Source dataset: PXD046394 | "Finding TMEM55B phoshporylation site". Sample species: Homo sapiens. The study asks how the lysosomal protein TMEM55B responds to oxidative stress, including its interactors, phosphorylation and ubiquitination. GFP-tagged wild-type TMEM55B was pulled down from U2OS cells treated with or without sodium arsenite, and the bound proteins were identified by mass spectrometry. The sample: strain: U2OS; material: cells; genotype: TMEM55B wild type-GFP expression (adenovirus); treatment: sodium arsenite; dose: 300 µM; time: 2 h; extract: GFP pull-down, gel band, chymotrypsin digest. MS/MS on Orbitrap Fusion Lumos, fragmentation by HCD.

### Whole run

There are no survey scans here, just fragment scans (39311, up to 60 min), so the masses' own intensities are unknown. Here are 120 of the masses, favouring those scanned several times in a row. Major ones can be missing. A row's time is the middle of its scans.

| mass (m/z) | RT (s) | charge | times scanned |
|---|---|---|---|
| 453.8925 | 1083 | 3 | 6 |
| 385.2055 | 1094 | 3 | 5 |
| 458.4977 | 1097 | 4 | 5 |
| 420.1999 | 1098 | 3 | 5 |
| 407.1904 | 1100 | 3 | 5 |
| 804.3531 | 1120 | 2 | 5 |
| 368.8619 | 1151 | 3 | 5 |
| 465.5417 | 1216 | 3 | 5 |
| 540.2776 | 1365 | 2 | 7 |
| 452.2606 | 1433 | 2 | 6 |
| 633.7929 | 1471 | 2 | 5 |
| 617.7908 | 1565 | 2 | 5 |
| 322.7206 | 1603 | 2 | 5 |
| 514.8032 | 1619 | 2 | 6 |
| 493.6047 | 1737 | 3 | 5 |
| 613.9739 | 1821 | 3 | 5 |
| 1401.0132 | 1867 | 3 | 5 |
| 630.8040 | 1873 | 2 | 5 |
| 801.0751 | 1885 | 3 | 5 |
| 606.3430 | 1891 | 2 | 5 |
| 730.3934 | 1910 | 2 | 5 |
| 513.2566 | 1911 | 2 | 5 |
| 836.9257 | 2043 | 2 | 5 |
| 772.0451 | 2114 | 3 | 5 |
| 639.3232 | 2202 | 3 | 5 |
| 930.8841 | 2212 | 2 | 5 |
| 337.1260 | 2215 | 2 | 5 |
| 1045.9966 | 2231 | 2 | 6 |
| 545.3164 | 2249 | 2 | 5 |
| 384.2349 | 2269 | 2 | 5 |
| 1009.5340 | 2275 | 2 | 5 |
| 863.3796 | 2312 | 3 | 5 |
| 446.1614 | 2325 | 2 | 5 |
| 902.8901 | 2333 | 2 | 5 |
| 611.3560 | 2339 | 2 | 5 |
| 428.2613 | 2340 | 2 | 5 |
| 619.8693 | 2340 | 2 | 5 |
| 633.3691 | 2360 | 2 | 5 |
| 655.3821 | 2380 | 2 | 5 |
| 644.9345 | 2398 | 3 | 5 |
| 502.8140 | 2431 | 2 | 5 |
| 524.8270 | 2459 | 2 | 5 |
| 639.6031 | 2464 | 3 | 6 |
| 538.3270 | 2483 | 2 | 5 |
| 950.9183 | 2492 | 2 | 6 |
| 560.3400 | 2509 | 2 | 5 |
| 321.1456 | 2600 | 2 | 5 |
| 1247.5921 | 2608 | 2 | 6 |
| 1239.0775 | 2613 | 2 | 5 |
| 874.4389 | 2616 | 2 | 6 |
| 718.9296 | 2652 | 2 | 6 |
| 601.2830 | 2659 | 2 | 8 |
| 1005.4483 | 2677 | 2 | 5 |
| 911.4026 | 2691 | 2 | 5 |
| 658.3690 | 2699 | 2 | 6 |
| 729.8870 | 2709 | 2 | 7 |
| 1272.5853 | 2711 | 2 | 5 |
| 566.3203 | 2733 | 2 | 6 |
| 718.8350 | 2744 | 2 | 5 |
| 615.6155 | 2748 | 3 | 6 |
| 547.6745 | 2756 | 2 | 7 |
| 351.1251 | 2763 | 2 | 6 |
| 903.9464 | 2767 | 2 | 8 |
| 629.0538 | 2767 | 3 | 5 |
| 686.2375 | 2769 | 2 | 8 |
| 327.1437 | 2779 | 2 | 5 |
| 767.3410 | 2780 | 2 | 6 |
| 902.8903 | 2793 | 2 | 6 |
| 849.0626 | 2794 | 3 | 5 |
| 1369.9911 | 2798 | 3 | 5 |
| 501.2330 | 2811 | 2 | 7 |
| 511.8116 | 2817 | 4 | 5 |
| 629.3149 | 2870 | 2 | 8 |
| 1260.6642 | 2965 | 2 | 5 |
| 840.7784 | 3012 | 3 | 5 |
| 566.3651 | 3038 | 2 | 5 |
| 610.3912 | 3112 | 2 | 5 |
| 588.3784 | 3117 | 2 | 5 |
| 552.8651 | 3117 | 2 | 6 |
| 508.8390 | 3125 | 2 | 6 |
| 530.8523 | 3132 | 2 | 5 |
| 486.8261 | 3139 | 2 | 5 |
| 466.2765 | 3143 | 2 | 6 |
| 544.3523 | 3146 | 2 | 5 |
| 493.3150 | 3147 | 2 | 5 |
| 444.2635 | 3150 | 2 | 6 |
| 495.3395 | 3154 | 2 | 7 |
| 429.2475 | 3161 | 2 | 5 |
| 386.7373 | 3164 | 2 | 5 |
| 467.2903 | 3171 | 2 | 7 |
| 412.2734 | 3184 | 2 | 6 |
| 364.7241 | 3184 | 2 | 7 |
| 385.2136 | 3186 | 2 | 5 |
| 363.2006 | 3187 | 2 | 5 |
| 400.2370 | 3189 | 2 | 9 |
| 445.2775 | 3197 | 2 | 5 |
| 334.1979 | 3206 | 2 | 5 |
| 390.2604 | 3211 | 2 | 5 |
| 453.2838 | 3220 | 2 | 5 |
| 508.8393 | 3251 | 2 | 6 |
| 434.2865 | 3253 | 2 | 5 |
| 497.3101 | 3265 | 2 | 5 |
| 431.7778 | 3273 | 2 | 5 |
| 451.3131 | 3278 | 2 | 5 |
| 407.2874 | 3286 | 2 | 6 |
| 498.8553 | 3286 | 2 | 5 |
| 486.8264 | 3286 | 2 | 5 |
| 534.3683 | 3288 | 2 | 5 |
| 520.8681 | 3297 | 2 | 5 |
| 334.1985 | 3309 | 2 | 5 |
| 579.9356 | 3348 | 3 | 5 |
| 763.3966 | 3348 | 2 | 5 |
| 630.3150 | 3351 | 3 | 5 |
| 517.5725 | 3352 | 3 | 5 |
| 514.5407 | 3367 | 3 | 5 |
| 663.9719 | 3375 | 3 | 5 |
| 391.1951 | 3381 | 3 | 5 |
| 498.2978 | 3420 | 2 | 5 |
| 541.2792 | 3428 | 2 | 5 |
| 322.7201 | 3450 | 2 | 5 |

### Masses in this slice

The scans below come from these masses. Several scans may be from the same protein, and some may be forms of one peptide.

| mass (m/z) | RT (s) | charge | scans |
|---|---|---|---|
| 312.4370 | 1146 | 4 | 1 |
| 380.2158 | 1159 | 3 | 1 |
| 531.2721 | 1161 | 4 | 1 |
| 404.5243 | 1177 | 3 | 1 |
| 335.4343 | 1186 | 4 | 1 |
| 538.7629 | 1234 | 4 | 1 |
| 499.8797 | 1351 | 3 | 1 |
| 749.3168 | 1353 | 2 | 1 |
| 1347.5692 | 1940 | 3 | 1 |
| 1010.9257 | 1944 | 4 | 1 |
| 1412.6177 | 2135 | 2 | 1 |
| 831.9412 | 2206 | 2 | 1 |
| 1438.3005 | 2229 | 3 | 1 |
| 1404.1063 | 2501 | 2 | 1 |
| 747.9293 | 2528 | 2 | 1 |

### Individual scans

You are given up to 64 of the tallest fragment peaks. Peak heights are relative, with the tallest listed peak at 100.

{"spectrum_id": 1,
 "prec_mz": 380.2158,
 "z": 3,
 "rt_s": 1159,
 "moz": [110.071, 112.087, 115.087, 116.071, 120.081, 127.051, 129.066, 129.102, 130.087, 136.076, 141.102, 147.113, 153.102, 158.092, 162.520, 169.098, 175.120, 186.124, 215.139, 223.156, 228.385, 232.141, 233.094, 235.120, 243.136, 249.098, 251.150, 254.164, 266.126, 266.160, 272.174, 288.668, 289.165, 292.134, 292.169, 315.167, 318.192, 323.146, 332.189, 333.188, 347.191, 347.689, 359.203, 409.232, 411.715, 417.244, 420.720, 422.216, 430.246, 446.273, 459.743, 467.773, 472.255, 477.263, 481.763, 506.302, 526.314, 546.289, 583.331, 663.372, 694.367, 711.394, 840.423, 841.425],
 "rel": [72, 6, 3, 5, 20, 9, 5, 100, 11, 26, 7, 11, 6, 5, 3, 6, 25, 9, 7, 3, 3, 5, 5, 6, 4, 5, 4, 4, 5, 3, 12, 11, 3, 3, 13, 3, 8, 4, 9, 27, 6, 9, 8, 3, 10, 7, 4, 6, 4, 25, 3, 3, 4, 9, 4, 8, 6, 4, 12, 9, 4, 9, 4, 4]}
Assigned peaks: y1 = 175.12, y2 = 232.14, y3 = 333.19, y4 = 446.27, y5 = 583.33, y5(2+) = 292.17, y6 = 711.39, y7(2+) = 420.72, y8(2+) = 477.26, b2 = 186.12, b6(2+) = 347.19, y1-NH3 = 158.09, y6-NH3 = 694.37, y6-NH3(2+) = 347.69, y7-H2O(2+) = 411.72, b2-NH3 = 169.10, b3-H2O(2+) = 141.10, internal LT = 215.14, internal HL-CO = 223.16, internal LE = 243.14, internal HL = 251.15, internal QH = 266.13, immonium H = 110.07, immonium R-NH3 = 112.09
Candidate peptides: {"GKLEQHLTGR": 0.99}
Protein: Elongation factor-like GTPase 1 (EFL1, Q7Z2Z2)

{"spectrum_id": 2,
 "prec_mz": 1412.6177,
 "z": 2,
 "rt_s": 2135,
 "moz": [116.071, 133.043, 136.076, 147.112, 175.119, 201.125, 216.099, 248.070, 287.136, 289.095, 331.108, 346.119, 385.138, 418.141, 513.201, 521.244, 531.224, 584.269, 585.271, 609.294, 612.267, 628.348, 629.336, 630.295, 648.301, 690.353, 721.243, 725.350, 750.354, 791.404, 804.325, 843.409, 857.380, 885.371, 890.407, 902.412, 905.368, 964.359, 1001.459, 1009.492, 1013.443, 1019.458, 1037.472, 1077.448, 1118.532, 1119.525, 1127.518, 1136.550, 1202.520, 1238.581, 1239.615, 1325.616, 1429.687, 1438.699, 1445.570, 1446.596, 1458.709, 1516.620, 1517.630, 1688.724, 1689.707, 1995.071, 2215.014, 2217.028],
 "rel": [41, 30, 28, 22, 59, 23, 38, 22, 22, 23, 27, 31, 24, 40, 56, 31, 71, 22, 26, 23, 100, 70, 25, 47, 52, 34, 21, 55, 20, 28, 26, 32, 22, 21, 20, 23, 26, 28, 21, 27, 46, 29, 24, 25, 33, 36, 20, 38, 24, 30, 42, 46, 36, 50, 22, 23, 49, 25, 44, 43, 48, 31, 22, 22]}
Assigned peaks: y1 = 116.07, y8 = 804.33, y9 = 964.36, y10 = 1077.45, y16 = 1688.72, b2 = 248.07, b6 = 648.30, b9 = 890.41, b10 = 1037.47, b11 = 1136.55, b3-H2O = 331.11, b4-H2O = 418.14, b5-H2O = 531.22, b6-H2O = 630.30, b10-H2O = 1019.46, b11-H2O = 1118.53, b11-NH3 = 1119.53, a1 = 133.04, internal SQA = 287.14, internal C[+57.0215]QG = 346.12, internal PDGD = 385.14, internal PDGDQV = 612.27
Candidate peptides: {"C[+57.0215]STSLVGQGFVPDGDQVLC[+57.0215]QGC[+57.0215]SQAGP": 0.90}
Protein: Four and a half LIM domains protein 3 (FHL3, Q13643)

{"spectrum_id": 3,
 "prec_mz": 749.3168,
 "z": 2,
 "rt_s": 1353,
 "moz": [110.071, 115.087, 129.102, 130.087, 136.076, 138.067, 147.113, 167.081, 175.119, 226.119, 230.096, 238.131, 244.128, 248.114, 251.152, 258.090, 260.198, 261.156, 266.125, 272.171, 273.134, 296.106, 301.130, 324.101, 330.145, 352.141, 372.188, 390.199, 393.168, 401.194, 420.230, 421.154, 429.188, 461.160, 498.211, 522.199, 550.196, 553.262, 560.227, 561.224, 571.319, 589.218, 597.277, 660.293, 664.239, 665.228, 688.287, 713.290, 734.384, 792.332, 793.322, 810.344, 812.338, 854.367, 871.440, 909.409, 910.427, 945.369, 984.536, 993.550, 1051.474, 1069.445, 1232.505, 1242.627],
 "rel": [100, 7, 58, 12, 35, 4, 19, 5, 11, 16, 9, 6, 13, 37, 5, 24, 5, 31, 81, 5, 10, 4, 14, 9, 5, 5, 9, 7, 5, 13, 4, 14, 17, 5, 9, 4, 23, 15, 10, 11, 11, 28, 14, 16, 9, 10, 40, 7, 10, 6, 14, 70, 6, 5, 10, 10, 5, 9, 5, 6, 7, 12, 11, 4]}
Assigned peaks: y1 = 147.11, y2 = 261.16, y3 = 390.20, y4 = 553.26, y5 = 713.29, y6 = 810.34, y7 = 909.41, y8 = 1069.45, y9 = 1232.51, b3 = 266.13, b4 = 429.19, b5 = 589.22, b6 = 688.29, b8 = 945.37, y1-H2O = 129.10, y1-NH3 = 130.09, y2-NH3 = 244.13, y3-H2O = 372.19, y6-H2O = 792.33, y6-NH3 = 793.32, b3-H2O = 248.11, a3 = 238.13, a4 = 401.19, a5 = 561.22, a6 = 660.29, internal PC[+57.0215]-CO = 230.10, internal PC[+57.0215] = 258.09, internal HY-CO = 273.13, internal YC[+57.0215]-CO = 296.11, internal HY = 301.13, internal YC[+57.0215] = 324.10, internal PC[+57.0215]Y = 421.15, internal HYC[+57.0215] = 461.16, internal PC[+57.0215]YE = 550.20, internal HYC[+57.0215]V = 560.23, internal PC[+57.0215]YEN = 664.24, immonium H = 110.07, immonium Y = 136.08
Candidate peptides: {"GAHYC[+57.0215]VPC[+57.0215]YENK": 0.99}
Protein: Four and a half LIM domains protein 3 (FHL3, Q13643)

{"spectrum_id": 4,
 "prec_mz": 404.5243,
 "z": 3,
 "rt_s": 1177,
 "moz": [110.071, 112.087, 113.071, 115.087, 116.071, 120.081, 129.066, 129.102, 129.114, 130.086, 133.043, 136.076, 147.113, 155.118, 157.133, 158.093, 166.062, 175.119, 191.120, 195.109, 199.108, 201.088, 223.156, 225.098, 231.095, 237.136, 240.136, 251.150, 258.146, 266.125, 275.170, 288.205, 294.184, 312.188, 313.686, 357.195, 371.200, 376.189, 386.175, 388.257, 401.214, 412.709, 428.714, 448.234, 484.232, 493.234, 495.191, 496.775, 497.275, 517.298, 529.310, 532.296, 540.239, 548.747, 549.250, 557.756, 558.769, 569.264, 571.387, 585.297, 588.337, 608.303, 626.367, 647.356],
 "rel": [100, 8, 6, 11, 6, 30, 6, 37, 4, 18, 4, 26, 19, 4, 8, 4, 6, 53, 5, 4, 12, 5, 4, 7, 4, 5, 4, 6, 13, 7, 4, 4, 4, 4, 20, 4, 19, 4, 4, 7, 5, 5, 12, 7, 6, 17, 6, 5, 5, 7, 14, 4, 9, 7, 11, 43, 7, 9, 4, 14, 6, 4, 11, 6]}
Assigned peaks: y1 = 175.12, y2 = 288.21, y3 = 448.23, y4 = 585.30, y5(2+) = 371.20, y6(2+) = 428.71, y7(2+) = 493.23, y8(2+) = 557.76, y1-NH3 = 158.09, y7-H2O(2+) = 484.23, y8-H2O(2+) = 548.75, a2 = 199.11, immonium H = 110.07, immonium R-NH3 = 112.09, immonium R = 129.11, immonium C(cam) = 133.04
Candidate peptides: {"PEEDRHC[+57.0215]IR": 0.99}
Protein: Importin-7 (IPO7, O95373)

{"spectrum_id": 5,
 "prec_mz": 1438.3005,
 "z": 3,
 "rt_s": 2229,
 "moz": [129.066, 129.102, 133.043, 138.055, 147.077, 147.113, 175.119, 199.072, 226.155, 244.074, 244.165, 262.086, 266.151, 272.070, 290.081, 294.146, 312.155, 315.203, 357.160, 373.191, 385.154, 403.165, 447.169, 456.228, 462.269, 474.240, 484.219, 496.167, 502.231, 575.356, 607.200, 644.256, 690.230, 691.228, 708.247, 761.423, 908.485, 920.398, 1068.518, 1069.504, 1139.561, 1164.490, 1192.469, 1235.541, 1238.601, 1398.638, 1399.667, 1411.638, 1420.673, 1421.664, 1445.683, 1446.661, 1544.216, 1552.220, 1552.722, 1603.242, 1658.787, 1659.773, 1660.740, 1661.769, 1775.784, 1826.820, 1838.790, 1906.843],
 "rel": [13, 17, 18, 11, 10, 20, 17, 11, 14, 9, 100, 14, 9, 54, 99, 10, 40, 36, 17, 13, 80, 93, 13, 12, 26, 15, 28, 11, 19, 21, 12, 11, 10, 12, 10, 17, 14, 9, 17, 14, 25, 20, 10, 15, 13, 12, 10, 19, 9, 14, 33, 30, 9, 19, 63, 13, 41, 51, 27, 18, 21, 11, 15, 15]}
Assigned peaks: y1 = 147.11, y2 = 244.17, y3 = 315.20, y4 = 462.27, y5 = 575.36, y7 = 761.42, y8 = 908.49, y9 = 1068.52, y10 = 1139.56, y12 = 1398.64, y14 = 1658.79, y24(2+) = 1411.64, y27(2+) = 1552.22, b2 = 290.08, b3 = 403.17, b4 = 502.23, y1-H2O = 129.10, y2-H2O = 226.16, b2-H2O = 272.07, b3-H2O = 385.15, b4-H2O = 484.22, b5-H2O = 644.26, a2 = 262.09, a4 = 474.24, internal AG = 129.07, internal C[+57.0215]LV = 373.19, internal TGC[+57.0215]Q = 447.17, immonium C(cam) = 133.04, y27(2+) iso1 = 1552.72
Candidate peptides: {"EC[+57.0215]LVC[+57.0215]TGC[+57.0215]QTPLAGQQFTSRDEDPYC[+57.0215]VAC[+57.0215]FGELFAPK with an M+1 precursor": 0.35, "EC[+57.0215]LVC[+57.0215]TGC[+57.0215]Q[+0.9840]TPLAGQQFTSRDEDPYC[+57.0215]VAC[+57.0215]FGELFAPK": 0.15, "EC[+57.0215]LVC[+57.0215]TGC[+57.0215]QTPLAGQ[+0.9840]QFTSRDEDPYC[+57.0215]VAC[+57.0215]FGELFAPK": 0.10, "EC[+57.0215]LVC[+57.0215]TGC[+57.0215]QTPLAGQQ[+0.9840]FTSRDEDPYC[+57.0215]VAC[+57.0215]FGELFAPK": 0.10}
Protein: Four and a half LIM domains protein 3 (FHL3, Q13643), if the peptide is right

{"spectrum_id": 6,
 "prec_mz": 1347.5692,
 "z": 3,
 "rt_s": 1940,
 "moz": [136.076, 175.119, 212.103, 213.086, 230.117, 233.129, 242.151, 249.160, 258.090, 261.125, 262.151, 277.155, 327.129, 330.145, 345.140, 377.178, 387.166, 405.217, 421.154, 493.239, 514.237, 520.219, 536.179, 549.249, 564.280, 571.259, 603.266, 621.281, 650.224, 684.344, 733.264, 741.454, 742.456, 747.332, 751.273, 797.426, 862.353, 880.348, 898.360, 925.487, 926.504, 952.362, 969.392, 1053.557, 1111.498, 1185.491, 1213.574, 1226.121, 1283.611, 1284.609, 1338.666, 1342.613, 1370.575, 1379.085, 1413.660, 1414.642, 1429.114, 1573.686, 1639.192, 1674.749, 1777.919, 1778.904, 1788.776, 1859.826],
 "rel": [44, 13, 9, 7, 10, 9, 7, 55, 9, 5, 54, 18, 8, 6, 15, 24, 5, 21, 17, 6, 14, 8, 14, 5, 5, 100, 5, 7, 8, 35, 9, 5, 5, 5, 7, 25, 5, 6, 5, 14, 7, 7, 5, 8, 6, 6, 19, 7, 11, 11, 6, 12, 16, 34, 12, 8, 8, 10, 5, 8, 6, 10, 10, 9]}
Assigned peaks: y1 = 175.12, y2 = 262.15, y3 = 377.18, y4 = 514.24, y5 = 571.26, y6 = 684.34, y7 = 797.43, y8 = 925.49, y9 = 1053.56, y10 = 1213.57, y11 = 1342.61, y12 = 1413.66, y13 = 1573.69, y14 = 1674.75, y15 = 1788.78, y16 = 1859.83, y19(2+) = 1111.50, y23(2+) = 1379.09, b2 = 277.16, b3 = 405.22, b10 = 1185.49, y23-NH3(2+) = 1370.58, b7-H2O = 747.33, a2 = 249.16, internal PY-CO = 233.13, internal IQ = 242.15, internal PC[+57.0215] = 258.09, internal PY = 261.13, internal QTD-H2O = 327.13, internal QTD = 345.14, internal PYC[+57.0215] = 421.15, internal PYC[+57.0215]V = 520.22, internal PC[+57.0215]YD = 536.18, internal PC[+57.0215]YDN = 650.22, internal PC[+57.0215]YDNT = 751.27, immonium Y = 136.08
Candidate peptides: {"YIQTDSGPYC[+57.0215]VPC[+57.0215]YDNTFANTC[+57.0215]AEC[+57.0215]QQLIGHDSR": 0.99}
Protein: Four and a half LIM domains protein 3 (FHL3, Q13643)

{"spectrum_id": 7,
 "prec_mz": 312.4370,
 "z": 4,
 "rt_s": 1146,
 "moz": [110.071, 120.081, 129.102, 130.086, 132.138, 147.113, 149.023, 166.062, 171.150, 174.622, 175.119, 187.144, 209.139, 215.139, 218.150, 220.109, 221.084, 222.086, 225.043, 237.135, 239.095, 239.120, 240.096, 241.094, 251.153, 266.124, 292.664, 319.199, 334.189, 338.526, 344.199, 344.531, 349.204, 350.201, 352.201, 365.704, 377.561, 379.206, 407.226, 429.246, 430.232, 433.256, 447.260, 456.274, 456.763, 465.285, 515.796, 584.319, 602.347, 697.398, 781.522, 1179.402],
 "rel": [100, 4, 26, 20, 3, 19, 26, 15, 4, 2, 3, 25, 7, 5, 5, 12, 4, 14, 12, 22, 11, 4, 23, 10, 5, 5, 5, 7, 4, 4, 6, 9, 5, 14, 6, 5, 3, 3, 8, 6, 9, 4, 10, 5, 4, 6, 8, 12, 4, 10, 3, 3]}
Assigned peaks: y1 = 147.11, y2 = 218.15, y3 = 319.20, y4 = 447.26, y5 = 584.32, y5(2+) = 292.66, y6 = 697.40, y6(2+) = 349.20, y8(2+) = 456.27, y9(3+) = 350.20, y1-H2O = 129.10, y1-NH3 = 130.09, y4-H2O = 429.25, y4-NH3 = 430.23, y9-H2O(2+) = 515.80, a2 = 171.15, internal TI-CO = 187.14, internal VH-CO = 209.14, internal TI = 215.14, internal VH = 237.14, internal LH = 251.15, internal HQ = 266.12, internal HTI-H2O = 334.19, internal HTI = 352.20, internal HTIL = 465.29, immonium H = 110.07
Candidate peptides: {"VVHTILHQTAK": 0.99}
Protein: Deubiquitinating protein VCPIP1 (VCPIP1, Q96JH7)

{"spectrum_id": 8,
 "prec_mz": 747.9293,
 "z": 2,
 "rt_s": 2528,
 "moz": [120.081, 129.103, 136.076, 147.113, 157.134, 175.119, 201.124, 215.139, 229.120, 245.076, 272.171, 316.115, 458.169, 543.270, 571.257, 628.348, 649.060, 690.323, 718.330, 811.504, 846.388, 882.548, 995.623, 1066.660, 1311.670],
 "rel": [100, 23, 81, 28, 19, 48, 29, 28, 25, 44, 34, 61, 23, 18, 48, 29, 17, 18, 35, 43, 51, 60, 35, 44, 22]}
Assigned peaks: y1 = 175.12, y2 = 272.17, y7 = 811.50, y8 = 882.55, y9 = 995.62, y10 = 1066.66, b2 = 245.08, b3 = 316.12
Candidate peptides: {"DEALAIAALELLPR": 0.99}
Protein: Melanoma antigen preferentially expressed in tumors (PRAME, P78395)

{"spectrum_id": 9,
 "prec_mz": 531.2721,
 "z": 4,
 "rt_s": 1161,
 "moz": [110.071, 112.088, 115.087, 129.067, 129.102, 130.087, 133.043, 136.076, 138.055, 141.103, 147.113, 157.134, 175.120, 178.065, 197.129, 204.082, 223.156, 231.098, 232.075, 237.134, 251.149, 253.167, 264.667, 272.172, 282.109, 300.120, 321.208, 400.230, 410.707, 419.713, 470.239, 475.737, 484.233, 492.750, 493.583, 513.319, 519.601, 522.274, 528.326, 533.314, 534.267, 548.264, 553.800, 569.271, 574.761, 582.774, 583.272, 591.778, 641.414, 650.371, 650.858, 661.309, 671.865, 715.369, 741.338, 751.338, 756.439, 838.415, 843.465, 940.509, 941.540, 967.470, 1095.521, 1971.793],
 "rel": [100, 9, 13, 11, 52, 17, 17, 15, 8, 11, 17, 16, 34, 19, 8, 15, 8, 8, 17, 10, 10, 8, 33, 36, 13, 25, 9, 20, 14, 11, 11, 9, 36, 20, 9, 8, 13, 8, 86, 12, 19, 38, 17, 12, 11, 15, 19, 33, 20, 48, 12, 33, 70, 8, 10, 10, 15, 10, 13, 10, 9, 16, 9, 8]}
Assigned peaks: y1 = 147.11, y4 = 528.33, y4(2+) = 264.67, y5 = 641.41, y5(2+) = 321.21, y6 = 756.44, y7 = 843.47, y8 = 940.51, y14(3+) = 534.27, b2 = 251.15, b4 = 522.27, b7 = 838.42, b7(2+) = 419.71, b8 = 967.47, b8(2+) = 484.23, b9 = 1095.52, b9(2+) = 548.26, b10(2+) = 591.78, b13(2+) = 741.34, y1-H2O = 129.10, y1-NH3 = 130.09, b7-H2O(2+) = 410.71, b10-H2O(2+) = 582.77, b10-NH3(2+) = 583.27, a2 = 223.16, internal TE = 231.10, internal PSD-H2O = 282.11, internal PSD = 300.12, immonium H = 110.07, immonium R-NH3 = 112.09
Candidate peptides: {"HLRDQSTEQSPSDLPQRK": 0.99}
Protein: Deubiquitinating protein VCPIP1 (VCPIP1, Q96JH7)

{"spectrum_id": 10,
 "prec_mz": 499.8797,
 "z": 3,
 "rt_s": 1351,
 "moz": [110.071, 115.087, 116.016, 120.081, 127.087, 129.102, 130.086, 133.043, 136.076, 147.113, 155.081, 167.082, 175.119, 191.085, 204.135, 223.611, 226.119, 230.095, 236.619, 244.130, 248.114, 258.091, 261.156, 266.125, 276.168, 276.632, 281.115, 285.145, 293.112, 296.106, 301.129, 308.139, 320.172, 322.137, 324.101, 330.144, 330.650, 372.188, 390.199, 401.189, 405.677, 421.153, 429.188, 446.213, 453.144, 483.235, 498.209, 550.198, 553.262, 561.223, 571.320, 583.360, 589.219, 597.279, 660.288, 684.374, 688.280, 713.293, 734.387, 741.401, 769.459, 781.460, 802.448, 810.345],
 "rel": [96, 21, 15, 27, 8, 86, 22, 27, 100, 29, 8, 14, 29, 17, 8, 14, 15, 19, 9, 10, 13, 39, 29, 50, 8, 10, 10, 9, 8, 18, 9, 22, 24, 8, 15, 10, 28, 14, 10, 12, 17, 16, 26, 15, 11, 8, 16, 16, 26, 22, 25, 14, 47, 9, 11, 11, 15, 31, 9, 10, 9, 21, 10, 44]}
The same neutral mass as scan 3, at another charge and at about the same time. Shared peaks include that scan's b4, b5, y1, y2, y3, y4, y5 and y6.
Assigned peaks: y1 = 147.11, y2 = 261.16, y3 = 390.20, y4 = 553.26, y5 = 713.29, y6 = 810.35, y6(2+) = 405.68, b3 = 266.13, b4 = 429.19, b5 = 589.22, y1-H2O = 129.10, y1-NH3 = 130.09, y2-NH3 = 244.13, y3-H2O = 372.19, b3-H2O = 248.11, a5 = 561.22, internal PC[+57.0215]-CO = 230.10, internal PC[+57.0215] = 258.09, internal YE = 293.11, internal YC[+57.0215]-CO = 296.11, internal HY = 301.13, internal YC[+57.0215] = 324.10, internal PC[+57.0215]Y = 421.15, internal C[+57.0215]YE = 453.14, internal PC[+57.0215]YE = 550.20, immonium H = 110.07, immonium C(cam) = 133.04, immonium Y = 136.08
Candidate peptides: {"GAHYC[+57.0215]VPC[+57.0215]YENK": 0.99}
Protein: Four and a half LIM domains protein 3 (FHL3, Q13643)

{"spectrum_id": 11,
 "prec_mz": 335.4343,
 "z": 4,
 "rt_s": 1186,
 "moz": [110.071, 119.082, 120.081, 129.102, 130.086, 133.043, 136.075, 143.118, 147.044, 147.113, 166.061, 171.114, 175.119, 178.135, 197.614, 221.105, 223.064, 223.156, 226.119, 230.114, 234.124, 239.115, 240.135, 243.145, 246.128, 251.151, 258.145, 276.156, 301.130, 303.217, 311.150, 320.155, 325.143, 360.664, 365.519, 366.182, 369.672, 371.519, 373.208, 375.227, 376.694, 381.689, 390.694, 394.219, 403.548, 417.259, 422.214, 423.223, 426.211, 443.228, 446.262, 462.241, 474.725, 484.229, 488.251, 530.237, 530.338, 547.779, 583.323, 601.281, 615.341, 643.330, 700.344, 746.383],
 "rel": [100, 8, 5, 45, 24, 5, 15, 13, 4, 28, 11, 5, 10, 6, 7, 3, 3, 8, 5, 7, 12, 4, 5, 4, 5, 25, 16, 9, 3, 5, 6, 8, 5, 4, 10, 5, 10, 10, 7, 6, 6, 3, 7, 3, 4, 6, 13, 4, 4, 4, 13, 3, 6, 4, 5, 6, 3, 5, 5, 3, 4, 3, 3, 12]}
Assigned peaks: y1 = 147.11, y2 = 276.16, y3 = 375.23, y4 = 446.26, y5 = 583.32, y6 = 746.38, y8(2+) = 488.25, y9(3+) = 371.52, y1-H2O = 129.10, y1-NH3 = 130.09, y2-H2O = 258.15, y9-H2O(2+) = 547.78, internal AV-CO = 143.12, internal AV = 171.11, internal HT-H2O = 221.11, internal LH-CO = 223.16, internal TQ = 230.11, internal HT = 239.12, internal LH = 251.15, internal YH = 301.13, internal HTQY = 530.24, immonium H = 110.07, immonium Y = 136.08
Candidate peptides: {"LLHTQYHAVEK": 0.99}
Protein: Cytosolic iron-sulfur assembly component 3 (CIAO3, Q9H6Q4)

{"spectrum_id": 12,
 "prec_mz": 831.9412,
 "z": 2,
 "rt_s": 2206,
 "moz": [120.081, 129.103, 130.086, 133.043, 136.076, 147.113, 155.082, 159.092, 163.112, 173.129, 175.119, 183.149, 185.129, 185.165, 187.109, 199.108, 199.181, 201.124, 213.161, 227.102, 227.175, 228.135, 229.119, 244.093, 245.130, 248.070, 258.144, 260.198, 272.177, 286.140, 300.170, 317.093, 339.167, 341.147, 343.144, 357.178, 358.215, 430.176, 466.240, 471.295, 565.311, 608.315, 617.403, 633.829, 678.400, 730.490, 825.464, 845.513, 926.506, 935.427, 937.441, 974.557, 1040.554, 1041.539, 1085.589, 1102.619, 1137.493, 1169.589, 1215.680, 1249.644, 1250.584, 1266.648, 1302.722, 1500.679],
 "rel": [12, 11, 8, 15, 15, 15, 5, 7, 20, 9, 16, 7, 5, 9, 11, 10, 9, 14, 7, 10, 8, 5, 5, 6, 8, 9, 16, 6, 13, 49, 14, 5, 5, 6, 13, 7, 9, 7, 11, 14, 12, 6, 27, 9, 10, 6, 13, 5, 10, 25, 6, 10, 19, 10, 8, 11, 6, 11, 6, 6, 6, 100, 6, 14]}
Assigned peaks: y1 = 147.11, y2 = 260.20, y5 = 617.40, y6 = 730.49, y7 = 845.51, y8 = 974.56, y9 = 1102.62, y11 = 1302.72, b2 = 201.12, y1-H2O = 129.10, y1-NH3 = 130.09, y9-NH3 = 1085.59, b3-H2O = 343.14, b4-H2O = 430.18, a2 = 173.13, internal LPF = 358.22, internal LPFL = 471.30, immonium F = 120.08, immonium C(cam) = 133.04
Candidate peptides: {"ISC[+57.0215]SIQEDLPFLLK": 0.99}
Protein: Protocadherin beta-8 (PCDHB8, Q9UN66) (or a close relative)
Another precursor seems to contribute: DGLLPENTFIVGYAR [z=2] - y1 = 175.12, b3 = 286.14, y4 = 466.24, y5 = 565.31, y7 = 825.46, y8 = 926.51, y9 = 1040.55, y10 = 1169.59, y11 = 1266.65

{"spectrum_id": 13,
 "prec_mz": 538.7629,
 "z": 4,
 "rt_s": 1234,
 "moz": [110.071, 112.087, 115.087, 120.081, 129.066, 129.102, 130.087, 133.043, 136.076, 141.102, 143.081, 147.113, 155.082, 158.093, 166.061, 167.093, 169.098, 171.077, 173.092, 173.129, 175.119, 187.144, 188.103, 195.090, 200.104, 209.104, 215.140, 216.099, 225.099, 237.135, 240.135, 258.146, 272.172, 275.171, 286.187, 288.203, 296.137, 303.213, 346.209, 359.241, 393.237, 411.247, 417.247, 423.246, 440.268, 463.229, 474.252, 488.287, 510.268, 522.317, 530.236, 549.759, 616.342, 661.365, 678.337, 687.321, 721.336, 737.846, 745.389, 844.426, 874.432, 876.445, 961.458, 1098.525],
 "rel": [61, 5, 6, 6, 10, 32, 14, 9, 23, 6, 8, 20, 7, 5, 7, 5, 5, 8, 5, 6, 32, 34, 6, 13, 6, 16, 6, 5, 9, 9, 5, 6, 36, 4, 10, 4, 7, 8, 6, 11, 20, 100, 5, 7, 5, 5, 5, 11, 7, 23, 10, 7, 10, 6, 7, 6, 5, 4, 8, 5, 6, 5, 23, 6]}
Assigned peaks: y1 = 175.12, y2 = 288.20, y3 = 359.24, y4 = 488.29, y6 = 616.34, y7 = 745.39, y8 = 874.43, y9 = 961.46, y10 = 1098.53, y10(2+) = 549.76, y13(2+) = 687.32, y14(2+) = 737.85, b2 = 215.14, b5 = 510.27, y1-NH3 = 158.09, a2 = 187.14, internal AHS = 296.14, immonium H = 110.07, immonium R-NH3 = 112.09
Candidate peptides: {"TLAHSPATSSTHSEEGAEAIR": 0.99}
Protein: AP-5 complex subunit zeta-1 (AP5Z1, O43299)

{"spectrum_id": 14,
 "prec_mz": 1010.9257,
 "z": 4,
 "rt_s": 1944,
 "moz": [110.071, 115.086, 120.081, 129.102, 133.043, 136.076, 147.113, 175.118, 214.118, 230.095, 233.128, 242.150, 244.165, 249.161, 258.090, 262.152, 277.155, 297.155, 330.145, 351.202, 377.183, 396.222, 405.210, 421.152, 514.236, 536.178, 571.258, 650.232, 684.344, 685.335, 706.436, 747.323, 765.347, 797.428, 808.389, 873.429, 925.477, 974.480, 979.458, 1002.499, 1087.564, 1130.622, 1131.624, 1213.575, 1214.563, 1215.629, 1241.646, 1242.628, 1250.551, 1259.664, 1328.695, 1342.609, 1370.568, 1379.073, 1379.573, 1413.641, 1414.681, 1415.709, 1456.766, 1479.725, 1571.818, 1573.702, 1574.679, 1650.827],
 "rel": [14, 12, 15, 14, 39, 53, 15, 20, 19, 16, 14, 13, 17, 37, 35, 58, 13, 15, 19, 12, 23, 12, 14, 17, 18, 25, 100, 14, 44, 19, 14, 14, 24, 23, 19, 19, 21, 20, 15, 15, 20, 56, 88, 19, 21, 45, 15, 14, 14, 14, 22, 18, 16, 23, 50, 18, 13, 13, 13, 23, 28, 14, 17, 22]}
The same neutral mass as scan 6, at another charge and at about the same time. Shared peaks include scan 6's y6, y7, y8, y10, y11, y12, y13 and y23(2+).
Assigned peaks: y1 = 175.12, y2 = 262.15, y3 = 377.18, y4 = 514.24, y5 = 571.26, y6 = 684.34, y7 = 797.43, y8 = 925.48, y10 = 1213.58, y11 = 1342.61, y12 = 1413.64, y13 = 1573.70, y21(2+) = 1250.55, y23(2+) = 1379.07, b2 = 277.16, b3 = 405.21, b7 = 765.35, y23-NH3(2+) = 1370.57, b7-H2O = 747.32, a2 = 249.16, internal PC[+57.0215]-CO = 230.10, internal IQ = 242.15, internal PC[+57.0215] = 258.09, internal PYC[+57.0215] = 421.15, internal PC[+57.0215]YD = 536.18, immonium H = 110.07, immonium F = 120.08, immonium C(cam) = 133.04, immonium Y = 136.08, y23(2+) iso1 = 1379.57
Candidate peptides: {"YIQTDSGPYC[+57.0215]VPC[+57.0215]YDNTFANTC[+57.0215]AEC[+57.0215]QQLIGHDSR": 0.99}
Protein: Four and a half LIM domains protein 3 (FHL3, Q13643)

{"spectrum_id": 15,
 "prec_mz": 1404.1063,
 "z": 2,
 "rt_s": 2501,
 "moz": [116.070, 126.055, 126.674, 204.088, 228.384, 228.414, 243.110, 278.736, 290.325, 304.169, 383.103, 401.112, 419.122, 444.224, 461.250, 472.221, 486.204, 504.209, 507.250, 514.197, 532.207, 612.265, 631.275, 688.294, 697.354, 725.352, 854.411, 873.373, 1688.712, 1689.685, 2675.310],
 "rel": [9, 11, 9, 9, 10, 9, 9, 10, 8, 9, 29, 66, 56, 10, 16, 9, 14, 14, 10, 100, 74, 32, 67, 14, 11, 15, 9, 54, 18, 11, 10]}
Assigned peaks: y1 = 116.07, y16 = 1688.71, b4 = 419.12, b5 = 532.21, b6 = 631.28, b7 = 688.29, b9 = 873.37, b4-H2O = 401.11, b5-H2O = 514.20, a5 = 504.21, internal GQG = 243.11, internal PDGDQV = 612.27
Candidate peptides: {"C[+39.9949]STSLVGQGFVPDGDQVLC[+57.0215]QGC[+57.0215]SQAGP": 0.35}
Protein: Four and a half LIM domains protein 3 (FHL3, Q13643), if the peptide is right

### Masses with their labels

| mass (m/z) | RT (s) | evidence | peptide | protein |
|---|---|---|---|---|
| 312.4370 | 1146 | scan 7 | VVHTILHQTAK | VCPIP1 |
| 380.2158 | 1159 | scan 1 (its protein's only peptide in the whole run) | GKLEQHLTGR | EFL1 (rests on one peptide) |
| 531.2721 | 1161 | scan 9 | HLRDQSTEQSPSDLPQRK | VCPIP1 |
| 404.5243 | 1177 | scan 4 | PEEDRHC[+57.0215]IR | IPO7 |
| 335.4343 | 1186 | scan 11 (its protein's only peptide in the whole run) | LLHTQYHAVEK | CIAO3 (rests on one peptide) |
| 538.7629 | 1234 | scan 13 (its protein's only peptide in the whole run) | TLAHSPATSSTHSEEGAEAIR | AP5Z1 (rests on one peptide) |
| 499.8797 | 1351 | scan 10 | GAHYC[+57.0215]VPC[+57.0215]YENK | FHL3 |
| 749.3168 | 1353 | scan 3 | GAHYC[+57.0215]VPC[+57.0215]YENK | FHL3 |
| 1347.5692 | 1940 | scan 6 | YIQTDSGPYC[+57.0215]VPC[+57.0215]YDNTFANTC[+57.0215]AEC[+57.0215]QQLIGHDSR | FHL3 |
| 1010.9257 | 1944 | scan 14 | YIQTDSGPYC[+57.0215]VPC[+57.0215]YDNTFANTC[+57.0215]AEC[+57.0215]QQLIGHDSR | FHL3 |
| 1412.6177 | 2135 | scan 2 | C[+57.0215]STSLVGQGFVPDGDQVLC[+57.0215]QGC[+57.0215]SQAGP | FHL3 |
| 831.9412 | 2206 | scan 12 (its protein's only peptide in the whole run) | ISC[+57.0215]SIQEDLPFLLK | PCDHB8 (or a close relative) (rests on one peptide) |
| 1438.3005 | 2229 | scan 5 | EC[+57.0215]LVC[+57.0215]TGC[+57.0215]QTPLAGQQFTSRDEDPYC[+57.0215]VAC[+57.0215]FGELFAPK with an M+1 precursor (only a guess) | FHL3, if the peptide is right |
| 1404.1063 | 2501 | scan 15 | C[+39.9949]STSLVGQGFVPDGDQVLC[+57.0215]QGC[+57.0215]SQAGP (only a guess) | FHL3, if the peptide is right |
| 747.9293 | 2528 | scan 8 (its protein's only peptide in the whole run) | DEALAIAALELLPR | PRAME (rests on one peptide) |

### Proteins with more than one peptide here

- Scans 2, 3, 6, 10 and 14: 3 peptides of Four and a half LIM domains protein 3 (FHL3, Q13643). These scans cover residues 19-52, 146-157 and 254-280 of its 280 residues. Scans 5 and 15 may belong here too.
- Scans 7 and 9: 2 peptides of Deubiquitinating protein VCPIP1 (VCPIP1, Q96JH7). These scans cover residues 647-657 and 1123-1140 of its 1222 residues.